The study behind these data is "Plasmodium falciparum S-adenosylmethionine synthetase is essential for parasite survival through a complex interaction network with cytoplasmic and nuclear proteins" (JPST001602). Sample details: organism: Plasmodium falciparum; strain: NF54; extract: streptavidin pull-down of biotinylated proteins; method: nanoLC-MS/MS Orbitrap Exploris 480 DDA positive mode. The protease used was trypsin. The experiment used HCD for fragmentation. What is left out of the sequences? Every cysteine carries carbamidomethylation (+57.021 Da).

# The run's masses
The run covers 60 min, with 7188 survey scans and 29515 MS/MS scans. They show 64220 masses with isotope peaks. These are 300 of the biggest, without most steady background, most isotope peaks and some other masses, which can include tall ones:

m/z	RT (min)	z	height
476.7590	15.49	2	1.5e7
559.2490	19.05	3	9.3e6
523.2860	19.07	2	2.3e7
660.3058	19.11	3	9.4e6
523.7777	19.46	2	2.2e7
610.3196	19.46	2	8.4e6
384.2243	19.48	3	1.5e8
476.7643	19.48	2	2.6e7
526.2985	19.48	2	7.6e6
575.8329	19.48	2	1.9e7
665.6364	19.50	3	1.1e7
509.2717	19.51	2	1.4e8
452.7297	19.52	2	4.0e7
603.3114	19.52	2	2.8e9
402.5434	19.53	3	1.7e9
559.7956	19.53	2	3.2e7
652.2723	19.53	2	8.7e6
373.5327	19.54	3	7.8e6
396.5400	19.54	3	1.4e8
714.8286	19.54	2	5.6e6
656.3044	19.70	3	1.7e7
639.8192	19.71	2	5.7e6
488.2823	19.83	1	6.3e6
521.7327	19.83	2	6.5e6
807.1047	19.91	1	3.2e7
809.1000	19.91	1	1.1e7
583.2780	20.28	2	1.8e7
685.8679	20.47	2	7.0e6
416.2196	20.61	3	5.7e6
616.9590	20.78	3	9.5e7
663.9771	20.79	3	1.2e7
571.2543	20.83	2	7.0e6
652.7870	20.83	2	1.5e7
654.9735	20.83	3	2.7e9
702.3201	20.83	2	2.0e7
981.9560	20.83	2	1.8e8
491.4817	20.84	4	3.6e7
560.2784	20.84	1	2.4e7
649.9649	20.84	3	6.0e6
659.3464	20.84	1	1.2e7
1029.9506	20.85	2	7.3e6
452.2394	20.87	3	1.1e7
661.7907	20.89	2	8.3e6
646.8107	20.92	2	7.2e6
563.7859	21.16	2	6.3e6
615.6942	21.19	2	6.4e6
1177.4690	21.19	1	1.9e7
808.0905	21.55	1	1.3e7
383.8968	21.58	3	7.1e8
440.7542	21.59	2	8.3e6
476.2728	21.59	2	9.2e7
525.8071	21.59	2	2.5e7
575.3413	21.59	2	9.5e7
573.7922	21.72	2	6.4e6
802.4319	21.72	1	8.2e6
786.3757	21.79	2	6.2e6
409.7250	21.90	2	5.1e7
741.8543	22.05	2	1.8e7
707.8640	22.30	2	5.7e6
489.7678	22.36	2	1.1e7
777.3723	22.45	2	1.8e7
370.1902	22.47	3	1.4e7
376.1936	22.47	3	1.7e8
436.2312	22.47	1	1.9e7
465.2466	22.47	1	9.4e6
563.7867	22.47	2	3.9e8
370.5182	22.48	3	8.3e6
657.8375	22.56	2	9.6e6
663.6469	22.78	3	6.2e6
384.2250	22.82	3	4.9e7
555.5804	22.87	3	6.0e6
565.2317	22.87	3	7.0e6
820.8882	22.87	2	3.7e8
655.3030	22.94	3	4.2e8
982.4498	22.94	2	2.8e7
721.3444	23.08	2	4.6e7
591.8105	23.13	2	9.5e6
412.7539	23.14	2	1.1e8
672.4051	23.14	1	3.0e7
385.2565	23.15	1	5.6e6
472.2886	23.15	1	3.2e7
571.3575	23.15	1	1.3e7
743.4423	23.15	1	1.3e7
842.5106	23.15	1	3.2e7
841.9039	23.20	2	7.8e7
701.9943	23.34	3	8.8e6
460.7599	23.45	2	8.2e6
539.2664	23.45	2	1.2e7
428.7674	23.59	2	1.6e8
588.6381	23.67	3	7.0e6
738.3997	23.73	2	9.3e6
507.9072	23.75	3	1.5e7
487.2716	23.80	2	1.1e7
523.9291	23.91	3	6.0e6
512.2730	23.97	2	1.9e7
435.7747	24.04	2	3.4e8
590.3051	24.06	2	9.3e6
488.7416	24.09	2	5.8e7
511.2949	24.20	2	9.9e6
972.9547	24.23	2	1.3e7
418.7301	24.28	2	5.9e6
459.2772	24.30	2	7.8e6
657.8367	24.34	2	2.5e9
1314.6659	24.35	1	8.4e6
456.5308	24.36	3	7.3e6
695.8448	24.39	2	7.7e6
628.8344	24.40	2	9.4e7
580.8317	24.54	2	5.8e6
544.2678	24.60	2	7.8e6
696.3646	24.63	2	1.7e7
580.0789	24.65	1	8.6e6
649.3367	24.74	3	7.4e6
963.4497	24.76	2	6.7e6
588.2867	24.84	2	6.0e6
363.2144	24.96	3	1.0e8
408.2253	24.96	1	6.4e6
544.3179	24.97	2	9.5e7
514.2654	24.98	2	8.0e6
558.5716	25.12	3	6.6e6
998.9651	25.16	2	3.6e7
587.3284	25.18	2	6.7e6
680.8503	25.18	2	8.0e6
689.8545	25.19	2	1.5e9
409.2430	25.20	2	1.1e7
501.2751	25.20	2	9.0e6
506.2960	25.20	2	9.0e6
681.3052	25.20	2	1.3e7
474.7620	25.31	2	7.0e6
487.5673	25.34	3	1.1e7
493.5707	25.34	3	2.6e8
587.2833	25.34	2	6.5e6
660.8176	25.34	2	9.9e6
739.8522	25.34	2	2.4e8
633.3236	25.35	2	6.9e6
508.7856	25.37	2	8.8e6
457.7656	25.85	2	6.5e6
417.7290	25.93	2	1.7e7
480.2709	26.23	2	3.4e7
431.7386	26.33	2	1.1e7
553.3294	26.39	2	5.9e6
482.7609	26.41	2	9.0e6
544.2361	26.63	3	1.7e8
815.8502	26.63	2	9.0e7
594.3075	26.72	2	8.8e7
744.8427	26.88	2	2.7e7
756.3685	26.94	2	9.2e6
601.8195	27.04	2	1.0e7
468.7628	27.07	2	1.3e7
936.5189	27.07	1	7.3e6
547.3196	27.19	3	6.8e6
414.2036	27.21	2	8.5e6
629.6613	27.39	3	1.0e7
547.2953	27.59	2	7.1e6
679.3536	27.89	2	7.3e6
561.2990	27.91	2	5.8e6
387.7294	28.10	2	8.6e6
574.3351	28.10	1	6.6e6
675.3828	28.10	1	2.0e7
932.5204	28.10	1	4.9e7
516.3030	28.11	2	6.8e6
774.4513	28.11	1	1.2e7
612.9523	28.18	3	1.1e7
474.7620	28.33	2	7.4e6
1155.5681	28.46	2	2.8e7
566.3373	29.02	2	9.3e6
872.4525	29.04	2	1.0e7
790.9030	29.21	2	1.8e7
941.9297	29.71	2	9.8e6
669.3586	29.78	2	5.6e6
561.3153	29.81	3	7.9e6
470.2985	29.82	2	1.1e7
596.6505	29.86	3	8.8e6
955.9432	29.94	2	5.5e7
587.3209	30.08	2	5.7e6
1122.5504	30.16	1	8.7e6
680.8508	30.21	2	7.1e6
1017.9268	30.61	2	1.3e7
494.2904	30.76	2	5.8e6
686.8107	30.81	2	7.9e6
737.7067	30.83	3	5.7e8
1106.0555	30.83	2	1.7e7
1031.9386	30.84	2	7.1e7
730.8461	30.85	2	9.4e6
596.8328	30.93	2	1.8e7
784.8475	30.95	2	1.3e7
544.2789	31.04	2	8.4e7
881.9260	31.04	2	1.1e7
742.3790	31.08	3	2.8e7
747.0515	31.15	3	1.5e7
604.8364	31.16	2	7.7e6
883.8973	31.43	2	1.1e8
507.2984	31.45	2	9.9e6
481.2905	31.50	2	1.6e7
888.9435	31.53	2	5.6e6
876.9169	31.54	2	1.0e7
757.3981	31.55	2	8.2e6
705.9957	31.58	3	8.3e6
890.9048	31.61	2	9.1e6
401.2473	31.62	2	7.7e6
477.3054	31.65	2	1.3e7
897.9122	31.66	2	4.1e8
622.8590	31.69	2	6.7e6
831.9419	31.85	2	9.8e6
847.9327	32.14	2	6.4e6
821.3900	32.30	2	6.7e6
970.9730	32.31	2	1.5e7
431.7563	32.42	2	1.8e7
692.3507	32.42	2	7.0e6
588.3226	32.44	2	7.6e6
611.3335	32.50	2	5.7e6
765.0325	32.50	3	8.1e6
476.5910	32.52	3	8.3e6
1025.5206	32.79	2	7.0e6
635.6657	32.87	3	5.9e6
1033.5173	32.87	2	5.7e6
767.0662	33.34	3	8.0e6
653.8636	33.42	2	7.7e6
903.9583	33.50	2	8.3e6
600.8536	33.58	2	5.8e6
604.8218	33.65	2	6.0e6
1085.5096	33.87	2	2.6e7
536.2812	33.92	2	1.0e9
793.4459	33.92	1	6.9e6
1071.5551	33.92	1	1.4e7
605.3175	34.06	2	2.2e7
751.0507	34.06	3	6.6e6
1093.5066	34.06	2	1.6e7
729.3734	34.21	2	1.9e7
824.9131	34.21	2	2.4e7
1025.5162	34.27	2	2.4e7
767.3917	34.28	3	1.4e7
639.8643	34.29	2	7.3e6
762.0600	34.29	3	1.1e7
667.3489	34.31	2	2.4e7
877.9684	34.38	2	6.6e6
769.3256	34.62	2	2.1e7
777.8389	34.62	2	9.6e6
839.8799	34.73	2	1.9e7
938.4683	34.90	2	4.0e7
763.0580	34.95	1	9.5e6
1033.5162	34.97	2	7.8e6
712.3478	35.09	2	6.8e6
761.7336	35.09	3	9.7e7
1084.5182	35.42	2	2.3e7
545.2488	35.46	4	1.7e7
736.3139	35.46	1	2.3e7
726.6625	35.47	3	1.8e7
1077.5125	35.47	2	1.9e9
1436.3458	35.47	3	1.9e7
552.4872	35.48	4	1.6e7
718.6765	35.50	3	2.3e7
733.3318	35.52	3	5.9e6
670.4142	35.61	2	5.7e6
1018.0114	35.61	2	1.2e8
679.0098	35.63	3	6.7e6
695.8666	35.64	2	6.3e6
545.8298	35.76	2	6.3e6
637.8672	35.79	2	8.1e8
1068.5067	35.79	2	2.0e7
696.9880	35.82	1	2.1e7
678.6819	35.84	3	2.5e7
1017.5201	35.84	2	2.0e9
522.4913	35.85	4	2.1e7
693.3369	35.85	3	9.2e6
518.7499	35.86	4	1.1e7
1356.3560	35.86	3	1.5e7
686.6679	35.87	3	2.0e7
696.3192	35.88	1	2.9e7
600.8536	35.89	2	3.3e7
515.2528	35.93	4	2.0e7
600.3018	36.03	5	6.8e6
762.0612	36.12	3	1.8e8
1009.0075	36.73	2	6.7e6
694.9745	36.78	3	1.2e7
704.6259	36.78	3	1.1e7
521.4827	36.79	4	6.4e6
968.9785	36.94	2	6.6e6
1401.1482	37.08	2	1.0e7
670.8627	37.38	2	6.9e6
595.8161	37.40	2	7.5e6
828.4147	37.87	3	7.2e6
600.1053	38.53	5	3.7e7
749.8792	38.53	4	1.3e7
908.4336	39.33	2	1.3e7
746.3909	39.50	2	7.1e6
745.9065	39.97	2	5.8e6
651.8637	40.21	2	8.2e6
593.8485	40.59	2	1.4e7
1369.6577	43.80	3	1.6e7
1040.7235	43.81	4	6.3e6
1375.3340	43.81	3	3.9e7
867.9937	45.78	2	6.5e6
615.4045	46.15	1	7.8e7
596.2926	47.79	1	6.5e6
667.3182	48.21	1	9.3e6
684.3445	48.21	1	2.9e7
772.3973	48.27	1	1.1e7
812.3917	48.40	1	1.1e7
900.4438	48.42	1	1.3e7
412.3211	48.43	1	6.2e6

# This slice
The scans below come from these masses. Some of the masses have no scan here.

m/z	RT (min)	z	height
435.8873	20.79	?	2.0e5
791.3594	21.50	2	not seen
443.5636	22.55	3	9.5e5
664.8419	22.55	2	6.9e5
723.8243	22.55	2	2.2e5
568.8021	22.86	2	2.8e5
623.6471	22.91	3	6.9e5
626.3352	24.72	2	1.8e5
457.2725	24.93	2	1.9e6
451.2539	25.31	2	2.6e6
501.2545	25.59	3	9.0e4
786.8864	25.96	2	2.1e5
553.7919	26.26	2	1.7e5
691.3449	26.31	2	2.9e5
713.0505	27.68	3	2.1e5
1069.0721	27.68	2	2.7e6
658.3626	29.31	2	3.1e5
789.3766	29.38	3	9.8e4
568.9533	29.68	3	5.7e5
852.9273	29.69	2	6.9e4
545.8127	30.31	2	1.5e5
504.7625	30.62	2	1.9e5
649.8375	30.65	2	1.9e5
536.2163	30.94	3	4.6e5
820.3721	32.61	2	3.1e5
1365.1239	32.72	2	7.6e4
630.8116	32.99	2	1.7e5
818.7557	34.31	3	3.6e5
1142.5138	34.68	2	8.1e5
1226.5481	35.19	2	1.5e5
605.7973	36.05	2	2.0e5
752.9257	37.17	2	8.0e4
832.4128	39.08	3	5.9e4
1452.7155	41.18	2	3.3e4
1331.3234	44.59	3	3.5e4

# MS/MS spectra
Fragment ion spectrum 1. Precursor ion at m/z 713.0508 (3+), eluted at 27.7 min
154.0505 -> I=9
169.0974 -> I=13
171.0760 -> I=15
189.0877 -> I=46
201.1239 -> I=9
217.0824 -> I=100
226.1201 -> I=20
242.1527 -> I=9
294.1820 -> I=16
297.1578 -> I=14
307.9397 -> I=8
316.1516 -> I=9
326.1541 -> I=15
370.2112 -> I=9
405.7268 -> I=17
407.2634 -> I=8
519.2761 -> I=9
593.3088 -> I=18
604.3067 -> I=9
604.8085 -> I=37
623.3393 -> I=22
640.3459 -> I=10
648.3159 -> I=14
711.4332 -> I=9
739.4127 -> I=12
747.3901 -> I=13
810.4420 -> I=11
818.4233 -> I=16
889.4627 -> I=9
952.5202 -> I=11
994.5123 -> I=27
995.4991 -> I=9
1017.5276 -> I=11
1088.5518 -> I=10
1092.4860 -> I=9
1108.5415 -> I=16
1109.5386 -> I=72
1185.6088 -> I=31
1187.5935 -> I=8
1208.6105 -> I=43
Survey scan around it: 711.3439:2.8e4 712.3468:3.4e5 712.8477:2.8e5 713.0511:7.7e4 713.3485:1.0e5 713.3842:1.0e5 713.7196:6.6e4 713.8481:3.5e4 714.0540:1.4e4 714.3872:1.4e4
Rank 1: LQNIGGGVAAAPAGAAAVETAEAK, 0.99
Annotated peaks:
1185.6088 y(13)
226.1201 int(PAG)
593.3088 y(13)^2+
818.4233 y(8)
297.1578 int(APAG)
648.3159 y(6)
747.3901 y(7)
739.4127 b(8)
810.4420 b(9)
1017.5276 y(11)
952.5202 b(11)
640.3459 b(7)
1088.5518 y(12)
242.1527 b(2)
889.4627 y(9)
201.1239 y(2)-NH3
316.1516 y(6)-NH3^2+
519.2761 y(5)

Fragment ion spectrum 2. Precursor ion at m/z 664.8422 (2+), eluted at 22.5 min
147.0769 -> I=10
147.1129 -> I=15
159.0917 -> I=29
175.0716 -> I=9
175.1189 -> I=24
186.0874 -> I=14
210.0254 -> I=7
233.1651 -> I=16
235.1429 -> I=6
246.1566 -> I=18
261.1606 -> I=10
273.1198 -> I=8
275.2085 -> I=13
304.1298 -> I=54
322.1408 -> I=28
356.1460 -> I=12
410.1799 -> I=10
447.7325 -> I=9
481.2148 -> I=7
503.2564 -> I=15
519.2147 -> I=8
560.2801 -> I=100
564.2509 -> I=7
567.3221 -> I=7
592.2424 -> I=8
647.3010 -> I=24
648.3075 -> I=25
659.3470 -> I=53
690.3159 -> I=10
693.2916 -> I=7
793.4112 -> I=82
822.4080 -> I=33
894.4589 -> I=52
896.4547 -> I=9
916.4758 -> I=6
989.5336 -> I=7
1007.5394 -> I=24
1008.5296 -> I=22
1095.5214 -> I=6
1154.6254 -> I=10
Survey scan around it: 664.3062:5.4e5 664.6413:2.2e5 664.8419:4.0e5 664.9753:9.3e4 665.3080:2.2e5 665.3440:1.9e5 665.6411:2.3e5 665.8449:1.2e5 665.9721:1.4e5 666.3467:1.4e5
Rank 1: SSFLTPEEYKK, 0.99
Annotated peaks:
793.4112 y(6)
304.1298 b(3)-H2O
894.4589 y(7)
322.1408 b(3)
1007.5394 y(8)
647.3010 int(PEEYK)
147.1129 y(1)
275.2085 y(2)
356.1460 int(PEE)
147.0769 a(2)
175.0716 b(2)
447.7325 y(7)^2+
989.5336 y(8)-H2O

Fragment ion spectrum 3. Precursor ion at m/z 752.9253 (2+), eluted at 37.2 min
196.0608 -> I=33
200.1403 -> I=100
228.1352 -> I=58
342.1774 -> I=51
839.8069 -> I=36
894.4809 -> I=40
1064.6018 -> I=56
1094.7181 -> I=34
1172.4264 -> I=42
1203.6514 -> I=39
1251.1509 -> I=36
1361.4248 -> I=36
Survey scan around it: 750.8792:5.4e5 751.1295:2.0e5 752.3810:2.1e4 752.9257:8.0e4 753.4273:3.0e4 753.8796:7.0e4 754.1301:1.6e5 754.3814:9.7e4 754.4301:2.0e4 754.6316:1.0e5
Rank 1: NINVGIATISFVEK, 0.90
Annotated peaks:
200.1403 a(2)
228.1352 b(2)
1064.6018 y(10)
342.1774 b(3)
894.4809 y(8)

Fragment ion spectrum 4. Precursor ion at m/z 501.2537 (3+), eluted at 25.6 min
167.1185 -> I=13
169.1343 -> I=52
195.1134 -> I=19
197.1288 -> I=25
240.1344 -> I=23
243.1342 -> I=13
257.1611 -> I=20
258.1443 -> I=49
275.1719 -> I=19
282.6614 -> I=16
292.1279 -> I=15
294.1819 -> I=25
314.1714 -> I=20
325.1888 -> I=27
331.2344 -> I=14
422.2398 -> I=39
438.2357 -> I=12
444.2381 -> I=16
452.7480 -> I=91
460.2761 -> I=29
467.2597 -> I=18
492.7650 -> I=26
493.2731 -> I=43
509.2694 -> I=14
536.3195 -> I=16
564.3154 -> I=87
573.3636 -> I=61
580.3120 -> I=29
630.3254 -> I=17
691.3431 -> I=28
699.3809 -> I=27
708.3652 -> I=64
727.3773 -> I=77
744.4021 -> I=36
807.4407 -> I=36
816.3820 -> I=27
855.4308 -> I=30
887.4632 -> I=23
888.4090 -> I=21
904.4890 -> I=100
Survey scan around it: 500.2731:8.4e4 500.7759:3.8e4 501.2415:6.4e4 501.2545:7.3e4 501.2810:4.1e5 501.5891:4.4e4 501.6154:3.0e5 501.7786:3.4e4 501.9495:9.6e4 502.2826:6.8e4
Rank 1: not identified

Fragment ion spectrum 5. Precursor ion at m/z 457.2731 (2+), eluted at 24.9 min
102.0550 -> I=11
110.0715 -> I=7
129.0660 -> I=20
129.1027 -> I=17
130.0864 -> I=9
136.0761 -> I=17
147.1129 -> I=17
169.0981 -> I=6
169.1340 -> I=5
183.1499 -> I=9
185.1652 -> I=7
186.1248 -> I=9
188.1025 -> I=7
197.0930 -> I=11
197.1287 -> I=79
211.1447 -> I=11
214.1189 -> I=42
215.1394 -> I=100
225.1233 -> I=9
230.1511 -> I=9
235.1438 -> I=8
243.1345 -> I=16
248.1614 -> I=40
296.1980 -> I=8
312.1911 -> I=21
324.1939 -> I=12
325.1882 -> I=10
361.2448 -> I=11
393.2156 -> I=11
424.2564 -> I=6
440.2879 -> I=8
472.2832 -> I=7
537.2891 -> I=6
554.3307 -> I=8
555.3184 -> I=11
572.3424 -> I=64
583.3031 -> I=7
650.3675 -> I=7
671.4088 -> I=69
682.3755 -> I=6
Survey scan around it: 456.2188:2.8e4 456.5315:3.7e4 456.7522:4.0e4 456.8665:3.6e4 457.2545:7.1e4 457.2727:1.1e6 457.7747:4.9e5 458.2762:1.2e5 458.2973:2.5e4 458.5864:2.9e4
Rank 1: EIVNPLTK, 0.85
Annotated peaks:
215.1394 a(2)
671.4088 y(6)
572.3424 y(5)
214.1189 int(VN)
248.1614 y(2)
312.1911 int(PLT)
147.1129 y(1)
129.1027 y(1)-H2O
243.1345 b(2)
324.1939 b(3)-H2O
102.0550 a(1)
211.1447 int(PL)
555.3184 y(5)-NH3
361.2448 y(3)
325.1882 int(NPL)
130.0864 y(1)-NH3
183.1499 int(PL-CO)
186.1248 int(VN-CO)
225.1233 b(2)-H2O
230.1511 y(2)-H2O
440.2879 y(4)-H2O
554.3307 y(5)-H2O
424.2564 int(IVNP)

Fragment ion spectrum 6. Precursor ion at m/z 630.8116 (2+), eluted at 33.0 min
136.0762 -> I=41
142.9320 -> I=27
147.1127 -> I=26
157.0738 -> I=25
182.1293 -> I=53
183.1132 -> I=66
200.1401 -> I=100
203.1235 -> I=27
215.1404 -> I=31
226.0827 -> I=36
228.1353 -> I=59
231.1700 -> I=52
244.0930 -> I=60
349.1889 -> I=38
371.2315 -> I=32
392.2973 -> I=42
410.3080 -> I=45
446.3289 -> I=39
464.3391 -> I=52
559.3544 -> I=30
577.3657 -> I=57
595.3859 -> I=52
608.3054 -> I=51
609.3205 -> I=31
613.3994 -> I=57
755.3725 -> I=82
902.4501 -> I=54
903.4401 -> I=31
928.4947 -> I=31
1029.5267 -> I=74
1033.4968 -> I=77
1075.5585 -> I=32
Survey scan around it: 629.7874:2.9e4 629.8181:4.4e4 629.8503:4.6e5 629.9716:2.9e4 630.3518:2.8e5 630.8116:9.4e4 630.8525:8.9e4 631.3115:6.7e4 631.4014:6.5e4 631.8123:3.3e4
Rank 1: QVMFFSATMAK, 0.99
Annotated peaks:
200.1401 a(2)
755.3725 y(7)
1033.4968 y(9)
228.1353 b(2)
902.4501 y(8)
608.3054 y(6)
349.1889 y(3)
147.1127 y(1)

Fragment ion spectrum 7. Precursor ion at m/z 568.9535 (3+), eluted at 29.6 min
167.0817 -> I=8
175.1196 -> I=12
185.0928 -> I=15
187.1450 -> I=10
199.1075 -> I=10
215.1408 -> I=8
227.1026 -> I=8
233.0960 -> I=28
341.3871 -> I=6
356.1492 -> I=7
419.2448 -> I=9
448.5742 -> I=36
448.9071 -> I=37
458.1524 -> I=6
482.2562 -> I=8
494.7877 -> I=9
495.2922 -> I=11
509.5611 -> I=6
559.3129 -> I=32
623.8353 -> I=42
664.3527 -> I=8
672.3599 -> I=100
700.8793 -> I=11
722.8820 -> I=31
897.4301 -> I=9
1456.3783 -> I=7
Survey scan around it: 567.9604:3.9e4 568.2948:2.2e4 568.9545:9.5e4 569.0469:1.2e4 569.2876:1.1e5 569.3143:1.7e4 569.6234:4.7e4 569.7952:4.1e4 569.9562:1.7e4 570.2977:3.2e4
Rank 1: EMTPEEIVNSRPFR, 0.99
Annotated peaks:
672.3599 y(11)^2+
623.8353 y(10)^2+
448.9071 y(11)^3+ 13C
448.5742 y(11)^3+
559.3129 y(9)^2+
722.8820 y(12)^2+
233.0960 a(2)
175.1196 y(1)
495.2922 y(8)^2+ 13C
199.1075 int(TP)
494.7877 y(8)^2+
419.2448 y(3)
227.1026 int(PE)
482.2562 y(12)^3+
356.1492 int(PEE)

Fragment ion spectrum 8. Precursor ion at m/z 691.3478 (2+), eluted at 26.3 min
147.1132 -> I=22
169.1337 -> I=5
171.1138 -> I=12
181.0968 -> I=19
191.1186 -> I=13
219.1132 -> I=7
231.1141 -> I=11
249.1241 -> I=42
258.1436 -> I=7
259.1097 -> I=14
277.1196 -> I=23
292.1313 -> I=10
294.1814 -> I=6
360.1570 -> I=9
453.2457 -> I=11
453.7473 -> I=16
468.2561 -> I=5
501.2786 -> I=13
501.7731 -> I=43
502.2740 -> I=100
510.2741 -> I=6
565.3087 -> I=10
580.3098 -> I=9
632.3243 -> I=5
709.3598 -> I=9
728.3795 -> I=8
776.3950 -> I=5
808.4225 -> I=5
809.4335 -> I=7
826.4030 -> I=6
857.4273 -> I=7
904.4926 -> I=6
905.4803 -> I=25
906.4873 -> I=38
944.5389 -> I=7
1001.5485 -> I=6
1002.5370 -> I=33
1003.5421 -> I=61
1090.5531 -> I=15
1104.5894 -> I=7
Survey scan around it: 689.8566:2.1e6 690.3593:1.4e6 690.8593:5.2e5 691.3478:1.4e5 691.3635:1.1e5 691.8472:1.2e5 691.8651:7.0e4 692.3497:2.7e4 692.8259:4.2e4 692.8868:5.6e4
Rank 1: YQSNIENCILK, 0.85
Annotated peaks:
502.2740 y(8)^2+
1003.5421 y(8)
147.1132 y(1)
1090.5531 y(9)
292.1313 b(2)
776.3950 y(6)

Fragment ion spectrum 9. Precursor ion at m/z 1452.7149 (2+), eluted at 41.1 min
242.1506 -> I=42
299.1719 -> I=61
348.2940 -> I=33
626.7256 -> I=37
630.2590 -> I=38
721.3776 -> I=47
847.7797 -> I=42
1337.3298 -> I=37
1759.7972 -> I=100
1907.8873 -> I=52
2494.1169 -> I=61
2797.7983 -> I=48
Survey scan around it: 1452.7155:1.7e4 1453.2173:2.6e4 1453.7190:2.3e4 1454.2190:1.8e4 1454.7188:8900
Rank 1: LQGIPLNVYFPYSATEETCPYNISK, 0.60
Annotated peaks:
1759.7972 y(15)
299.1719 b(3)
721.3776 y(6)
242.1506 b(2)

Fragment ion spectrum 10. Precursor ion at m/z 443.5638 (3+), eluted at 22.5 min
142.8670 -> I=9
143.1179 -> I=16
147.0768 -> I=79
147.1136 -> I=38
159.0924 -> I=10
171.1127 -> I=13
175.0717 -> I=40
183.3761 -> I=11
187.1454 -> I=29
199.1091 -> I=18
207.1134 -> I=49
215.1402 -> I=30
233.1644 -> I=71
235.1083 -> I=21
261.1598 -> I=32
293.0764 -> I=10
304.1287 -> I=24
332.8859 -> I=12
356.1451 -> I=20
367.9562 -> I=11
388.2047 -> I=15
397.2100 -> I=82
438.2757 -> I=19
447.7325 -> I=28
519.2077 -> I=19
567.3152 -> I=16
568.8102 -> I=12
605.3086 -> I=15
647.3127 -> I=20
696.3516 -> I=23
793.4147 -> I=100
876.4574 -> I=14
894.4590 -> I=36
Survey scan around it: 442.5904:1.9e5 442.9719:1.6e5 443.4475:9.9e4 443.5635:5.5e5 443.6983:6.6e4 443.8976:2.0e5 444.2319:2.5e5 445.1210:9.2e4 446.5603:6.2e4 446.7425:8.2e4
Same neutral mass as scan 2, in a different charge state and at about the same time. The peaks in common include that scan's b(2), y(1), y(6), y(7) and y(7)^2+.
Rank 1: SSFLTPEEYKK, 0.99
Annotated peaks:
793.4147 y(6)
397.2100 y(6)^2+
147.0768 a(2)
233.1644 int(FL-CO)
207.1134 int(SF-CO)
175.0717 b(2)
147.1136 y(1)
894.4590 y(7)
261.1598 int(FL)
215.1402 int(LT)
187.1454 int(LT-CO)
447.7325 y(7)^2+
304.1287 b(3)-H2O
696.3516 y(5)
235.1083 int(SF)
356.1451 int(PEE)
519.2077 int(PEEY)
438.2757 y(3)
199.1091 int(TP)
567.3152 y(4)
388.2047 y(6)-H2O^2+
876.4574 y(7)-H2O
171.1127 int(TP-CO)
568.8102 y(9)-H2O^2+

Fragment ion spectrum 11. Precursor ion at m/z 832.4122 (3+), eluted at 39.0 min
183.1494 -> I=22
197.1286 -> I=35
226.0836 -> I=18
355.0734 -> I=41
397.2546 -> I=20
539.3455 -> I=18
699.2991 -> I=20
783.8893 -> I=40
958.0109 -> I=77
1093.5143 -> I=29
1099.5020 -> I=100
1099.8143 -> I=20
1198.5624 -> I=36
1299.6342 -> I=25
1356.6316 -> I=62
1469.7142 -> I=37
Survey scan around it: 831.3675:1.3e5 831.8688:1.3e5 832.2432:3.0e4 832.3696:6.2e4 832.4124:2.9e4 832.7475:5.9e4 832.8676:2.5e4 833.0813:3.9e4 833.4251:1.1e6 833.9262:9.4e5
Rank 1: no reliable match

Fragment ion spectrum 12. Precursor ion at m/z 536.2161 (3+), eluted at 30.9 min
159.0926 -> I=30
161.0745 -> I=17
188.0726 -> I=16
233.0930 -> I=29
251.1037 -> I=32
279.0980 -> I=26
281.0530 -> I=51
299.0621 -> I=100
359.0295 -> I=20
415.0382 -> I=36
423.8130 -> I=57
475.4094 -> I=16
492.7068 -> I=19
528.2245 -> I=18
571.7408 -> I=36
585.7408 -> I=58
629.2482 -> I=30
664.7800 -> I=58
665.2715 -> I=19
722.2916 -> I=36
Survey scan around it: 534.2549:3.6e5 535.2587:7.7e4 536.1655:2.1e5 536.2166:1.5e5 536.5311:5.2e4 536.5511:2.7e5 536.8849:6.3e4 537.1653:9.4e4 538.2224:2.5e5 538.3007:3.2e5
Rank 1: none found

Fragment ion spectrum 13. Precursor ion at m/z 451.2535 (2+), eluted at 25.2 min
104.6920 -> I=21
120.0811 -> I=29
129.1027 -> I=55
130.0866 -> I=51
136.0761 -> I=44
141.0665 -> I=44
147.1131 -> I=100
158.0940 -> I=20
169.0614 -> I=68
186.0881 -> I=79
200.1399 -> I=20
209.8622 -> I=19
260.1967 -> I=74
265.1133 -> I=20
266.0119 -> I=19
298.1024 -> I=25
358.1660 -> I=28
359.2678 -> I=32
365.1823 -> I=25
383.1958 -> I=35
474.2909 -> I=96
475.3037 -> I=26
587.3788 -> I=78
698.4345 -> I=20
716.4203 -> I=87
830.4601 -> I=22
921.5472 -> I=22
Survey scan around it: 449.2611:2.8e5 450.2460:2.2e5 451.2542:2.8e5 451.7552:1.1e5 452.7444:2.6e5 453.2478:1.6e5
Rank 1: ANELDVLK, 0.99
Annotated peaks:
147.1131 y(1)
474.2909 y(4)
716.4203 y(6)
186.0881 b(2)
587.3788 y(5)
260.1967 y(2)
169.0614 b(2)-NH3
129.1027 y(1)-H2O
130.0866 y(1)-NH3
359.2678 y(3)
298.1024 b(3)-NH3
830.4601 y(7)
158.0940 a(2)

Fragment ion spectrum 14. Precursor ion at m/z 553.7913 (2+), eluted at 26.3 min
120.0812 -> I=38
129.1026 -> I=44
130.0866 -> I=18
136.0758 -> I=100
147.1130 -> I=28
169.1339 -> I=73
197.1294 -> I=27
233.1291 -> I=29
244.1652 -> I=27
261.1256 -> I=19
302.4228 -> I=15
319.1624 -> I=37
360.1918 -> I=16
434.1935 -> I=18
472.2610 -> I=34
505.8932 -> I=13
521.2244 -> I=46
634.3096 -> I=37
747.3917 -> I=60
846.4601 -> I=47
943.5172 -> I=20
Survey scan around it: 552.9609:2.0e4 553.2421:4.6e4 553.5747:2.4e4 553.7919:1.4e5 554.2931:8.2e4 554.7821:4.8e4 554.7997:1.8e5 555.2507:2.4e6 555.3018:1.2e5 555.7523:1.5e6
Rank 1: YPVLLSN[Deamidated]GDK, 0.99
Annotated peaks:
136.0758 Y immonium
169.1339 int(PV-CO)
747.3917 y(7)
846.4601 y(8)
521.2244 y(5)
129.1026 y(1)-H2O
634.3096 y(6)
319.1624 y(3)
472.2610 y(9)^2+
233.1291 a(2)
147.1130 y(1)
197.1294 int(PV)
943.5172 y(9)
261.1256 b(2)
434.1935 y(4)
130.0866 y(1)-NH3
360.1918 b(3)

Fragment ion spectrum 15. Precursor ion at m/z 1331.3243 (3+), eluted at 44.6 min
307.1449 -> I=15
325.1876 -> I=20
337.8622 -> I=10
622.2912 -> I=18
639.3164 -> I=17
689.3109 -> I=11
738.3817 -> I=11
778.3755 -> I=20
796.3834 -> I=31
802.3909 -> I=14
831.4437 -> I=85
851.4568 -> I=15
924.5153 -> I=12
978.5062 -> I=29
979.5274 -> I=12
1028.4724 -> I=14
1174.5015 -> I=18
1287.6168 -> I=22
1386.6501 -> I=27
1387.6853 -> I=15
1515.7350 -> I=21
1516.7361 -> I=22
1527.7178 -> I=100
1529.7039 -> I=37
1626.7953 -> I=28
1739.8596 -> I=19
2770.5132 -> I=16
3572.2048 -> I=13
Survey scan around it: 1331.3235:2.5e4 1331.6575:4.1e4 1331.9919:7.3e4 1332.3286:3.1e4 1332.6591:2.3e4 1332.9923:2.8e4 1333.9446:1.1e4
Rank 1: ELQDPNVCAFIVEPVQGEAGVIVPSDSYFPGVASLCK, 0.90
Annotated peaks:
1527.7178 y(14)
831.4437 y(8)
796.3834 b(7)
978.5062 y(9)
1626.7953 y(15)
1386.6501 b(12)
1287.6168 b(11)
1516.7361 b(13) 13C
1515.7350 b(13)
325.1876 int(PVQ)
778.3755 b(7)-H2O
1739.8596 y(16)
1174.5015 b(10)
307.1449 y(2)
689.3109 int(PNVCAF)

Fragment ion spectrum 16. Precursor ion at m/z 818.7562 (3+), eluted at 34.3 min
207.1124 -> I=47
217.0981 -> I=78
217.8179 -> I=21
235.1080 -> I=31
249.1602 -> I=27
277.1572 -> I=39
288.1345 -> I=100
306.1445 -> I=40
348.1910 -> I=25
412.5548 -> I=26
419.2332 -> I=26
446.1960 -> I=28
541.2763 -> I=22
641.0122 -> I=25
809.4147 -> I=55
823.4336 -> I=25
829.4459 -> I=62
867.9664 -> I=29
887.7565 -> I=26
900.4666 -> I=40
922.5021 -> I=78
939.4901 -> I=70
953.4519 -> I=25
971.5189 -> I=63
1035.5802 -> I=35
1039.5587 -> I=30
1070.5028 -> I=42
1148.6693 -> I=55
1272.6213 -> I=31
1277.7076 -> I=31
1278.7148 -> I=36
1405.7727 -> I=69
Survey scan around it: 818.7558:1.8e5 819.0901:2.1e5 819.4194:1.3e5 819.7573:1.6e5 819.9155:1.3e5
Rank 1: FSAASIGSAQEGAELLLQENYKK, 0.90
Annotated peaks:
288.1345 b(3)-H2O
217.0981 b(2)-H2O
922.5021 y(7)
939.4901 y(17)^2+
1405.7727 y(12)
1148.6693 y(9)
809.4147 y(6)
207.1124 a(2)
306.1445 b(3)
1278.7148 y(10) 13C
1035.5802 y(8)
1277.7076 y(10)
235.1080 b(2)
1039.5587 y(19)^2+
823.4336 y(14)-NH3^2+

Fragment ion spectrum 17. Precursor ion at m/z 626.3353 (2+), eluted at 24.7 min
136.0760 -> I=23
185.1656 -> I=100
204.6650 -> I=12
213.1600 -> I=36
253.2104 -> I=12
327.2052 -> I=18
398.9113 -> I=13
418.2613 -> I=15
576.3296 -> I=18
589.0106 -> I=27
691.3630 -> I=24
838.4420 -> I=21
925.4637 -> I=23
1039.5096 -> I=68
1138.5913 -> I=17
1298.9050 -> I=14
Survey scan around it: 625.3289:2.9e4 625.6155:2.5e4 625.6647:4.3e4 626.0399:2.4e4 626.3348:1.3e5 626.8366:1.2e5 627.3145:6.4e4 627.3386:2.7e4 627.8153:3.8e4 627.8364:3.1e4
Rank 1: IVNSFN[Deamidated]GTLTGK, 0.98
Annotated peaks:
185.1656 a(2)
1039.5096 y(10)
213.1600 b(2)
691.3630 y(7)
925.4637 y(9)
838.4420 y(8)
327.2052 b(3)
576.3296 y(6)
1138.5913 y(11)
418.2613 y(4)

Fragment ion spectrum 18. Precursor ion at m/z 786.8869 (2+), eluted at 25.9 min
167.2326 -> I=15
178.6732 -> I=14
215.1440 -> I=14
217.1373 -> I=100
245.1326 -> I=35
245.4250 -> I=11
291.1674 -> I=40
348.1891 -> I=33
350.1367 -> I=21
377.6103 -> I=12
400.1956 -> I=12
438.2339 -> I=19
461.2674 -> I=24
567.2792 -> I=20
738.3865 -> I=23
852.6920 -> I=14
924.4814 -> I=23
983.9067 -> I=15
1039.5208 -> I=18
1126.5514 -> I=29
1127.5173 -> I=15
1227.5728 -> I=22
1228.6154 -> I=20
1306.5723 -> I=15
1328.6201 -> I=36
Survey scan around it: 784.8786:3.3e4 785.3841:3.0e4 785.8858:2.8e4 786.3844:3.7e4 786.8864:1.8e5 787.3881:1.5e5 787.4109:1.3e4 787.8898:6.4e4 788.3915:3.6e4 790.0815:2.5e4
Rank 1: MLTTSDSVNYLSNK, 0.99
Annotated peaks:
217.1373 a(2)
1328.6201 y(12)
245.1326 b(2)
348.1891 y(3)
1126.5514 y(10)
461.2674 y(4)
924.4814 y(8)
738.3865 y(6)
1227.5728 y(11)
1039.5208 y(9)

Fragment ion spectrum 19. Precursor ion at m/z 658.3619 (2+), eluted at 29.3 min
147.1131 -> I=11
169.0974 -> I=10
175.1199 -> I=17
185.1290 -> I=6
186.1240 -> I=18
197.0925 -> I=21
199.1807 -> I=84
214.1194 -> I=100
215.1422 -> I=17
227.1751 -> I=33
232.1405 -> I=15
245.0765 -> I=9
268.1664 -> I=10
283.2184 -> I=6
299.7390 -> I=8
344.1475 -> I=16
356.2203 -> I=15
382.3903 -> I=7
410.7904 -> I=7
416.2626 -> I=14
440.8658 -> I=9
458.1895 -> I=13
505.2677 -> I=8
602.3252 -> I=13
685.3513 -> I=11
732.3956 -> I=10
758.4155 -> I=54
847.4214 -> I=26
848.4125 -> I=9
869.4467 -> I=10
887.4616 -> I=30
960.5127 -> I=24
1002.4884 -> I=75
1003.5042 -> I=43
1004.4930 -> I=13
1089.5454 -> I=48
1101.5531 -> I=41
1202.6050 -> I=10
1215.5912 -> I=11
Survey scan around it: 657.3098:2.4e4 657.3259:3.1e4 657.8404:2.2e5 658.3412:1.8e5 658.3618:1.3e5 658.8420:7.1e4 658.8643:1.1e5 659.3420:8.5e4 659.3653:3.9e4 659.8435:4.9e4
Rank 1: IIELDLNTQEK, 0.99
Annotated peaks:
199.1807 a(2)
1089.5454 y(9)
227.1751 b(2)
847.4214 y(7)
960.5127 y(8)
356.2203 b(3)
147.1131 y(1)
1202.6050 y(10)
732.3956 y(6)
505.2677 y(4)
Likely interfering peptide: VNVDEVGGEALGR/2 at m/z 657.84, with y(1) 175.1199, b(2) 214.1194, y(2) 232.1405, y(4) 416.2626, y(6) 602.3252, y(8) 758.4155, y(9) 887.4616, y(10) 1002.4884

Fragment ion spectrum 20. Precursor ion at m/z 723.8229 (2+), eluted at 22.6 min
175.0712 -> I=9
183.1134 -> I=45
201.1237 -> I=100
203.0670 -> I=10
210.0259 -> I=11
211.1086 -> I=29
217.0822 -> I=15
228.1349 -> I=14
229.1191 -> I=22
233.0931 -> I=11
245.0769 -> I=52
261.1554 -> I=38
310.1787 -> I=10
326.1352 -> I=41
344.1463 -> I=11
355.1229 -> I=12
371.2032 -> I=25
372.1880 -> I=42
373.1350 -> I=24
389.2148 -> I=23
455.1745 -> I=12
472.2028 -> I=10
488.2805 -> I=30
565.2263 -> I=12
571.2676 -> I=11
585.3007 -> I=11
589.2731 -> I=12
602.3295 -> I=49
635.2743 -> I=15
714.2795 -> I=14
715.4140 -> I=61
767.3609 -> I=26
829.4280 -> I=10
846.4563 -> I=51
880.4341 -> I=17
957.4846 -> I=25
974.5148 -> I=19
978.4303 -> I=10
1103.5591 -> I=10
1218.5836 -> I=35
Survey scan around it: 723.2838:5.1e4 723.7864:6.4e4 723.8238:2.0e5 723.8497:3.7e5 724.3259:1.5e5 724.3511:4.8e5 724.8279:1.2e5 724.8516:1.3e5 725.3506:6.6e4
Rank 1: no peptide assigned

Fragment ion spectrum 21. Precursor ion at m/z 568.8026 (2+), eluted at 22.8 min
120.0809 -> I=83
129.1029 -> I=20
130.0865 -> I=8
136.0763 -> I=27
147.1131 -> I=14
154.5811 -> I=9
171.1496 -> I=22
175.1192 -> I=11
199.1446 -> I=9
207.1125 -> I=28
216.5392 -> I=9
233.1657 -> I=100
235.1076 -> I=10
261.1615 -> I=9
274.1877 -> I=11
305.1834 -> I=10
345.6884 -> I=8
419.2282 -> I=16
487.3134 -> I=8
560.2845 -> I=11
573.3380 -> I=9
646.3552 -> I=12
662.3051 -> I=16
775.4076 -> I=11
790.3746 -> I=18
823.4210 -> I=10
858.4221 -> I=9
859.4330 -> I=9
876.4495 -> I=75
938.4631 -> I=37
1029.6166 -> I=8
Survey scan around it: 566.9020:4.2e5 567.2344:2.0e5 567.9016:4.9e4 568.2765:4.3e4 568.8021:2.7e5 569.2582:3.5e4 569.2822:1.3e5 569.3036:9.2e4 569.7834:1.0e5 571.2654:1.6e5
Rank 1: FITENLNASK, 0.99
Annotated peaks:
233.1657 a(2)
120.0809 F immonium
876.4495 y(8)
129.1029 y(1)-H2O
419.2282 y(4)
147.1131 y(1)
646.3552 y(6)
560.2845 precursor-NH3^2+
775.4076 y(7)
305.1834 y(3)
261.1615 b(2)
130.0865 y(1)-NH3

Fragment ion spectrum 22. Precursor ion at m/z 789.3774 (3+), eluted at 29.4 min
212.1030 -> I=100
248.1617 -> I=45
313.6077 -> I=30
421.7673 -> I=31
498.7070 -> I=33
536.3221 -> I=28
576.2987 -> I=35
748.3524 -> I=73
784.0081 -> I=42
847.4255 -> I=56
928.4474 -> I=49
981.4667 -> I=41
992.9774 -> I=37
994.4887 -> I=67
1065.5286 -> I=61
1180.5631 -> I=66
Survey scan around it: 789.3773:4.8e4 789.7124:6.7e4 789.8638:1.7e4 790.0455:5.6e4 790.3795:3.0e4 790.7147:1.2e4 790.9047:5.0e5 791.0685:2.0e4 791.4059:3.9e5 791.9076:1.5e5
Rank 1: NPGIMVGMEEKDAFVGDEAQTK, 0.90
Annotated peaks:
212.1030 b(2)
748.3524 y(7)
994.4887 y(9)
1180.5631 y(11)
1065.5286 y(10)
847.4255 y(8)
248.1617 y(2)
992.9774 y(18)^2+
576.2987 y(5)

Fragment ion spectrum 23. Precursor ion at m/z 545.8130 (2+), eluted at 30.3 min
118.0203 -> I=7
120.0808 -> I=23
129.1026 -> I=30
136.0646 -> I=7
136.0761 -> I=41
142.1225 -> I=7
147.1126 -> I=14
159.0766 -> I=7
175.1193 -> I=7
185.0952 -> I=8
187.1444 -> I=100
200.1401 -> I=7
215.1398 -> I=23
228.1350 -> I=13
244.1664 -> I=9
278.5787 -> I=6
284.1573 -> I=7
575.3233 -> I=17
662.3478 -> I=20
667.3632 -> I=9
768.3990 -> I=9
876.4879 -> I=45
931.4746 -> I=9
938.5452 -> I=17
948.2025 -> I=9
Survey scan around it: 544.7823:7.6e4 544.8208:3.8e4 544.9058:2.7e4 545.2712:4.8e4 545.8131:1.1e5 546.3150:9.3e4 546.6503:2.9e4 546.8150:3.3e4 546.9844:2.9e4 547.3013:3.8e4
Rank 1: TITISPFSPK, 0.99
Annotated peaks:
187.1444 a(2)
876.4879 y(8)
129.1026 y(1)-H2O
215.1398 b(2)
120.0808 F immonium
662.3478 y(6)
575.3233 y(5)
147.1126 y(1)
244.1664 y(2)

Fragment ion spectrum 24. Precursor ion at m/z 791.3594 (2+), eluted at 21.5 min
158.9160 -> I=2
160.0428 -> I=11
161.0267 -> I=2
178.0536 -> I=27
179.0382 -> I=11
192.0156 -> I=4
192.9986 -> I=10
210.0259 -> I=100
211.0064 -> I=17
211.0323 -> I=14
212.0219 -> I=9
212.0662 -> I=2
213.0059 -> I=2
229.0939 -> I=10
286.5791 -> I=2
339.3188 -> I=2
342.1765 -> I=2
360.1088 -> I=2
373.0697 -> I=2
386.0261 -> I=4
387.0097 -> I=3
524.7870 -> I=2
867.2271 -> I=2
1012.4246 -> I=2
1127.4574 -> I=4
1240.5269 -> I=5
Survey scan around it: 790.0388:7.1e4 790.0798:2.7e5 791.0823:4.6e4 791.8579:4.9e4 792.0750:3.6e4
Rank 1: NNILDNNEDYETK, 0.90
Annotated peaks:
229.0939 b(2)
1240.5269 y(10)
1127.4574 y(9)
1012.4246 y(8)
212.0662 b(2)-NH3
342.1765 b(3)

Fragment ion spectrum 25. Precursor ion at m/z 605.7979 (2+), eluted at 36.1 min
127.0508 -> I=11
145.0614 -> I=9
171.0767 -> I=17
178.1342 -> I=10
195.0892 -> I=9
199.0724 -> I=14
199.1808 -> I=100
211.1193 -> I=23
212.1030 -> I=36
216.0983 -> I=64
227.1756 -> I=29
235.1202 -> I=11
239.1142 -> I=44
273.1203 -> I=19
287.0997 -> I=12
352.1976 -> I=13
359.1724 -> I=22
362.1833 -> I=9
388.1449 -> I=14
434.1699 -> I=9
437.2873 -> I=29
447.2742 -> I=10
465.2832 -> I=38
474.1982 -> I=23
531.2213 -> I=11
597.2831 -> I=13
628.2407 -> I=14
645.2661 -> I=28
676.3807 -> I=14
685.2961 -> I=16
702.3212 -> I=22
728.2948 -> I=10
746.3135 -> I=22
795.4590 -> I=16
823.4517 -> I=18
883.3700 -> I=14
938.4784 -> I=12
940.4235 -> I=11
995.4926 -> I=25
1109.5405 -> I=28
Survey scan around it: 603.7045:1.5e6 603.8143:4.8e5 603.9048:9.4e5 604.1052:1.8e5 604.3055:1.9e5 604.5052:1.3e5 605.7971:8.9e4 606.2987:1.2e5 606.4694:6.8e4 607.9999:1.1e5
Rank 1: none found

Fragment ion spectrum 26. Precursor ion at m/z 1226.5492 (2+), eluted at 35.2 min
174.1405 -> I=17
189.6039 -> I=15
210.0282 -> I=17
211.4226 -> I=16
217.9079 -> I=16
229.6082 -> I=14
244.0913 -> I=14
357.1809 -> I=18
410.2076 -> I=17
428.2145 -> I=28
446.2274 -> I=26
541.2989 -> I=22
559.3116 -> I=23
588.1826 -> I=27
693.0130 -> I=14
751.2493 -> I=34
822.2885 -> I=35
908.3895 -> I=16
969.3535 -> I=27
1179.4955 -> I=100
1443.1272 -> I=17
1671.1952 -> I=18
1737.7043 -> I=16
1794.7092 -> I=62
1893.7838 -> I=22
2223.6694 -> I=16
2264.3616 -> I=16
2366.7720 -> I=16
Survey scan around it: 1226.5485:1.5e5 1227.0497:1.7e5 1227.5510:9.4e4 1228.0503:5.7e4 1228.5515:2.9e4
Rank 1: no peptide assigned

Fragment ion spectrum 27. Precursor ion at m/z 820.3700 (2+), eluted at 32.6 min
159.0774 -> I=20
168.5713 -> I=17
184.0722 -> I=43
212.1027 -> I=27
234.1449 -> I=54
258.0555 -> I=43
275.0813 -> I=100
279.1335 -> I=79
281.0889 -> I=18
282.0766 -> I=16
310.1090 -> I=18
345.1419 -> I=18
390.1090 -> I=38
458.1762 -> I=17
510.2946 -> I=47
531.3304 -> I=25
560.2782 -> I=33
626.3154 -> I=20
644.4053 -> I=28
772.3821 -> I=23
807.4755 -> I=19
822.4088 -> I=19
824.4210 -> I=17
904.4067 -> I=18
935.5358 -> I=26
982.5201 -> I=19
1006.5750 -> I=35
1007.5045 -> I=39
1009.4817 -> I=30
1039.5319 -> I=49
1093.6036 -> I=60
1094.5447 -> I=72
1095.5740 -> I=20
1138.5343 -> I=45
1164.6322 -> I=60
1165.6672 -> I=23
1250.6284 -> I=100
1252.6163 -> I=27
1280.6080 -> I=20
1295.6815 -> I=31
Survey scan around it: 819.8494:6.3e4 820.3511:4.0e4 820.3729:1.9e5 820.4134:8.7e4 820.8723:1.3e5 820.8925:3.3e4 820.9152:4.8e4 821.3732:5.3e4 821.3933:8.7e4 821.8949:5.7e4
Rank 1: NCDPNGPLMMYISK, 0.99
Annotated peaks:
1250.6284 y(11)
275.0813 b(2)
234.1449 y(2)
1039.5319 y(9)
510.2946 y(4)
258.0555 b(2)-NH3
390.1090 b(3)
772.3821 y(6)
982.5201 y(8)

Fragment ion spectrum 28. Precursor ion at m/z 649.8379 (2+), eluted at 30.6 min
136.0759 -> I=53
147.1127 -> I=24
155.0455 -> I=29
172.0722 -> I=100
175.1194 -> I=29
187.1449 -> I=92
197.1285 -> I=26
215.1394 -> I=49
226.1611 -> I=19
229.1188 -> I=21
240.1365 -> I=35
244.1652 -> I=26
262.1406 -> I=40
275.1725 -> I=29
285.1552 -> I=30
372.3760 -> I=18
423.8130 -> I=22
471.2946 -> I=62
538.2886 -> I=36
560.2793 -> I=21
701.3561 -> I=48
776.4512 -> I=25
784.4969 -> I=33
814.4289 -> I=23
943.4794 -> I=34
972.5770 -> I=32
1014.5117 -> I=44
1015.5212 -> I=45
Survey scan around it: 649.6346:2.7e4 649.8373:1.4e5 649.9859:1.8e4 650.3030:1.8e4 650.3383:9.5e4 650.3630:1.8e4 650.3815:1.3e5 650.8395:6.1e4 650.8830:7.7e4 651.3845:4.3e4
Rank 1: GNIAEIYYLDK, 0.99
Annotated peaks:
172.0722 b(2)
136.0759 Y immonium
701.3561 y(5)
1015.5212 y(8) 13C
1014.5117 y(8)
262.1406 y(2)
538.2886 y(4)
943.4794 y(7)
285.1552 b(3)
155.0455 b(2)-NH3
147.1127 y(1)
814.4289 y(6)
229.1188 int(LD)

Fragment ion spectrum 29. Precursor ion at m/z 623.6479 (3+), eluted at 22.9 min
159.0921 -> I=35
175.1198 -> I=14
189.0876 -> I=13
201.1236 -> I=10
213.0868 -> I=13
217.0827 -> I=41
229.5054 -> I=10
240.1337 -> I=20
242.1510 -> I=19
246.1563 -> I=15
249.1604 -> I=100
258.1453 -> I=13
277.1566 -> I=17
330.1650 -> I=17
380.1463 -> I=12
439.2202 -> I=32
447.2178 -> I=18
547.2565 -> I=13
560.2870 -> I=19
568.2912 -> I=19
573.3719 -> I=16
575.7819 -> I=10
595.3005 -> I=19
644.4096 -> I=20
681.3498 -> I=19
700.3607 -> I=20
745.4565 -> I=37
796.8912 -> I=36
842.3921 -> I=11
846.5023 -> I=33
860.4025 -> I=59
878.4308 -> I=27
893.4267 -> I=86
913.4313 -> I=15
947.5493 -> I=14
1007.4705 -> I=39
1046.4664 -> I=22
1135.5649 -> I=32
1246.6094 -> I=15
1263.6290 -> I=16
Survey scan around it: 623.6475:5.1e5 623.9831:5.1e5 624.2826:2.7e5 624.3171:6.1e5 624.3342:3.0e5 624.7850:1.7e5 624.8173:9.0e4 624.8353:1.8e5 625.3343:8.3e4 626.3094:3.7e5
Rank 1: IYSEIQKNPDELYEK, 0.99
Annotated peaks:
249.1604 a(2)
893.4267 y(7)
217.0827 int(SE)
1007.4705 y(8)
796.8912 y(13)^2+
439.2202 y(3)
1135.5649 y(9)
878.4308 y(14)^2+
568.2912 y(9)^2+
242.1510 int(IQ)
681.3498 y(5)
447.2178 y(7)^2+
330.1650 int(SEI)
277.1566 b(2)
1263.6290 y(10)
1246.6094 y(10)-NH3
189.0876 int(SE-CO)
258.1453 y(2)-H2O
213.0868 int(PD)
380.1463 int(YSE)

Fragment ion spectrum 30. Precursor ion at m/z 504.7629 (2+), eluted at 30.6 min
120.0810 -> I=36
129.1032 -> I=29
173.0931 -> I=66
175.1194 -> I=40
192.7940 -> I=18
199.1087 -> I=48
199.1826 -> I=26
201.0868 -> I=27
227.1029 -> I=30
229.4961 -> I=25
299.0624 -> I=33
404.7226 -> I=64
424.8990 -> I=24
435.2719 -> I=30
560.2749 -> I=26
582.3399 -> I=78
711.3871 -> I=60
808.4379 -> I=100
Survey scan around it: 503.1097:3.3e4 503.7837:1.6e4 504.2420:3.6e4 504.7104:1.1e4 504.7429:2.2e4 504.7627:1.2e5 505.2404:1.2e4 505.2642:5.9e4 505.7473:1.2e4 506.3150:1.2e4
Rank 1: AEPEFFIR, 0.99
Annotated peaks:
808.4379 y(6)
582.3399 y(4)
173.0931 a(2)
404.7226 y(6)^2+
711.3871 y(5)
199.1087 int(EP-CO)
175.1194 y(1)
120.0810 F immonium
435.2719 y(3)
227.1029 int(EP)
201.0868 b(2)

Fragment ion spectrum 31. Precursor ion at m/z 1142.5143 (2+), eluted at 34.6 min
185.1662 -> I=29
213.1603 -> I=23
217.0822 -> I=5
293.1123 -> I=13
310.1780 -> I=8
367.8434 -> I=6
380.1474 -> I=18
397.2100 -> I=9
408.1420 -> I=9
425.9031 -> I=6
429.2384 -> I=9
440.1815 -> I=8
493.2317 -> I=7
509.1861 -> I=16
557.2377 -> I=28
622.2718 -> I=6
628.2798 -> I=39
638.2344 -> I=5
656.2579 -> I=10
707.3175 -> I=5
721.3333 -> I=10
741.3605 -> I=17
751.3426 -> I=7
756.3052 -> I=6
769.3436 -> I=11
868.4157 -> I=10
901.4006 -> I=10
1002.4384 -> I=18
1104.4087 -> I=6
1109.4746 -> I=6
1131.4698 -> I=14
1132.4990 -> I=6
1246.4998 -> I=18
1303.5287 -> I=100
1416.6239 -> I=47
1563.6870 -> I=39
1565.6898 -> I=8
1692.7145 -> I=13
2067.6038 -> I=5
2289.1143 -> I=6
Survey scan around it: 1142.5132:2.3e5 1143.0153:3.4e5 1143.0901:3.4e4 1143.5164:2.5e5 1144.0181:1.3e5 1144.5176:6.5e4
Rank 1: LVTDYEFLGDETCIACSYK, 0.99
Annotated peaks:
1303.5287 y(11)
1416.6239 y(12)
628.2798 y(5)
1563.6870 y(13)
185.1662 a(2)
557.2377 y(4)
213.1603 b(2)
380.1474 int(TDY)
1246.4998 y(10)
1002.4384 y(8)
741.3605 y(6)
509.1861 int(TDYE)
1131.4698 y(9)
293.1123 int(YE)
1692.7145 y(14)
721.3333 b(6)
901.4006 y(7)
868.4157 b(7)
429.2384 b(4)
408.1420 int(DYE)
397.2100 y(3)
310.1780 y(2)
440.1815 int(YEF)
217.0822 int(TD)

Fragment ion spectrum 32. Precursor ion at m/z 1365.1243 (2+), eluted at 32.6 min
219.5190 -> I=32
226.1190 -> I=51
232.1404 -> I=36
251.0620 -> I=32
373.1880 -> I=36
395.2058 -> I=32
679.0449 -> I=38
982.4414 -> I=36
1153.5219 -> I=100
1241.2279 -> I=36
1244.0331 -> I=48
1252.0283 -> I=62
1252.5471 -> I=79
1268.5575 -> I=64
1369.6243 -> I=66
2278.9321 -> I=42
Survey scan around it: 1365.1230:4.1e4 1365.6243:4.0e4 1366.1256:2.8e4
Rank 1: IIPQFMCQGGDITN[Deamidated]GNGSGGESIYGR, 0.85
Annotated peaks:
1153.5219 y(12)
1369.6243 y(14)
1268.5575 y(13)
1252.0283 y(24)^2+
226.1190 int(PQ)
232.1404 y(2)
982.4414 y(10)
373.1880 int(PQF)
395.2058 y(3)

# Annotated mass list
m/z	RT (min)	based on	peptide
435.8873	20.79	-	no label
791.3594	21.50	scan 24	NNILDNNEDYETK
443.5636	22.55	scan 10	SSFLTPEEYKK
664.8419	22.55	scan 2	SSFLTPEEYKK
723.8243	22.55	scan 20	no label
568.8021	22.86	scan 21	FITENLNASK
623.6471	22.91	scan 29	IYSEIQKNPDELYEK
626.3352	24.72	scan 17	IVNSFN[Deamidated]GTLTGK
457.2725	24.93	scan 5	EIVNPLTK
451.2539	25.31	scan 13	ANELDVLK
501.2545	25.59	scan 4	no label
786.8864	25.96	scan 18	MLTTSDSVNYLSNK
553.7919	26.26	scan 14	YPVLLSN[Deamidated]GDK
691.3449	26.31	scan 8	YQSNIENCILK
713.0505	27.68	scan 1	LQNIGGGVAAAPAGAAAVETAEAK
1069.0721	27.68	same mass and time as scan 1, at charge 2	LQNIGGGVAAAPAGAAAVETAEAK
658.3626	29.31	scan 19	IIELDLNTQEK
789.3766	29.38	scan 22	NPGIMVGMEEKDAFVGDEAQTK
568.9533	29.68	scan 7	EMTPEEIVNSRPFR
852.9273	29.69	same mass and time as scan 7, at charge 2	EMTPEEIVNSRPFR
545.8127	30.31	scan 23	TITISPFSPK
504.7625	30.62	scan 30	AEPEFFIR
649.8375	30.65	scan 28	GNIAEIYYLDK
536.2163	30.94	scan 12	no label
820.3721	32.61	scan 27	NCDPNGPLMMYISK
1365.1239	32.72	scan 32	IIPQFMCQGGDITN[Deamidated]GNGSGGESIYGR
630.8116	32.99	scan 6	QVMFFSATMAK
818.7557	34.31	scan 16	FSAASIGSAQEGAELLLQENYKK
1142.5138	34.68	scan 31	LVTDYEFLGDETCIACSYK
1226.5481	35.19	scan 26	no label
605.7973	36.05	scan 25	no label
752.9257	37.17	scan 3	NINVGIATISFVEK
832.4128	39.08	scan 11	no label
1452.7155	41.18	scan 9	LQGIPLNVYFPYSATEETCPYNISK (uncertain)
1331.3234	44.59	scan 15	ELQDPNVCAFIVEPVQGEAGVIVPSDSYFPGVASLCK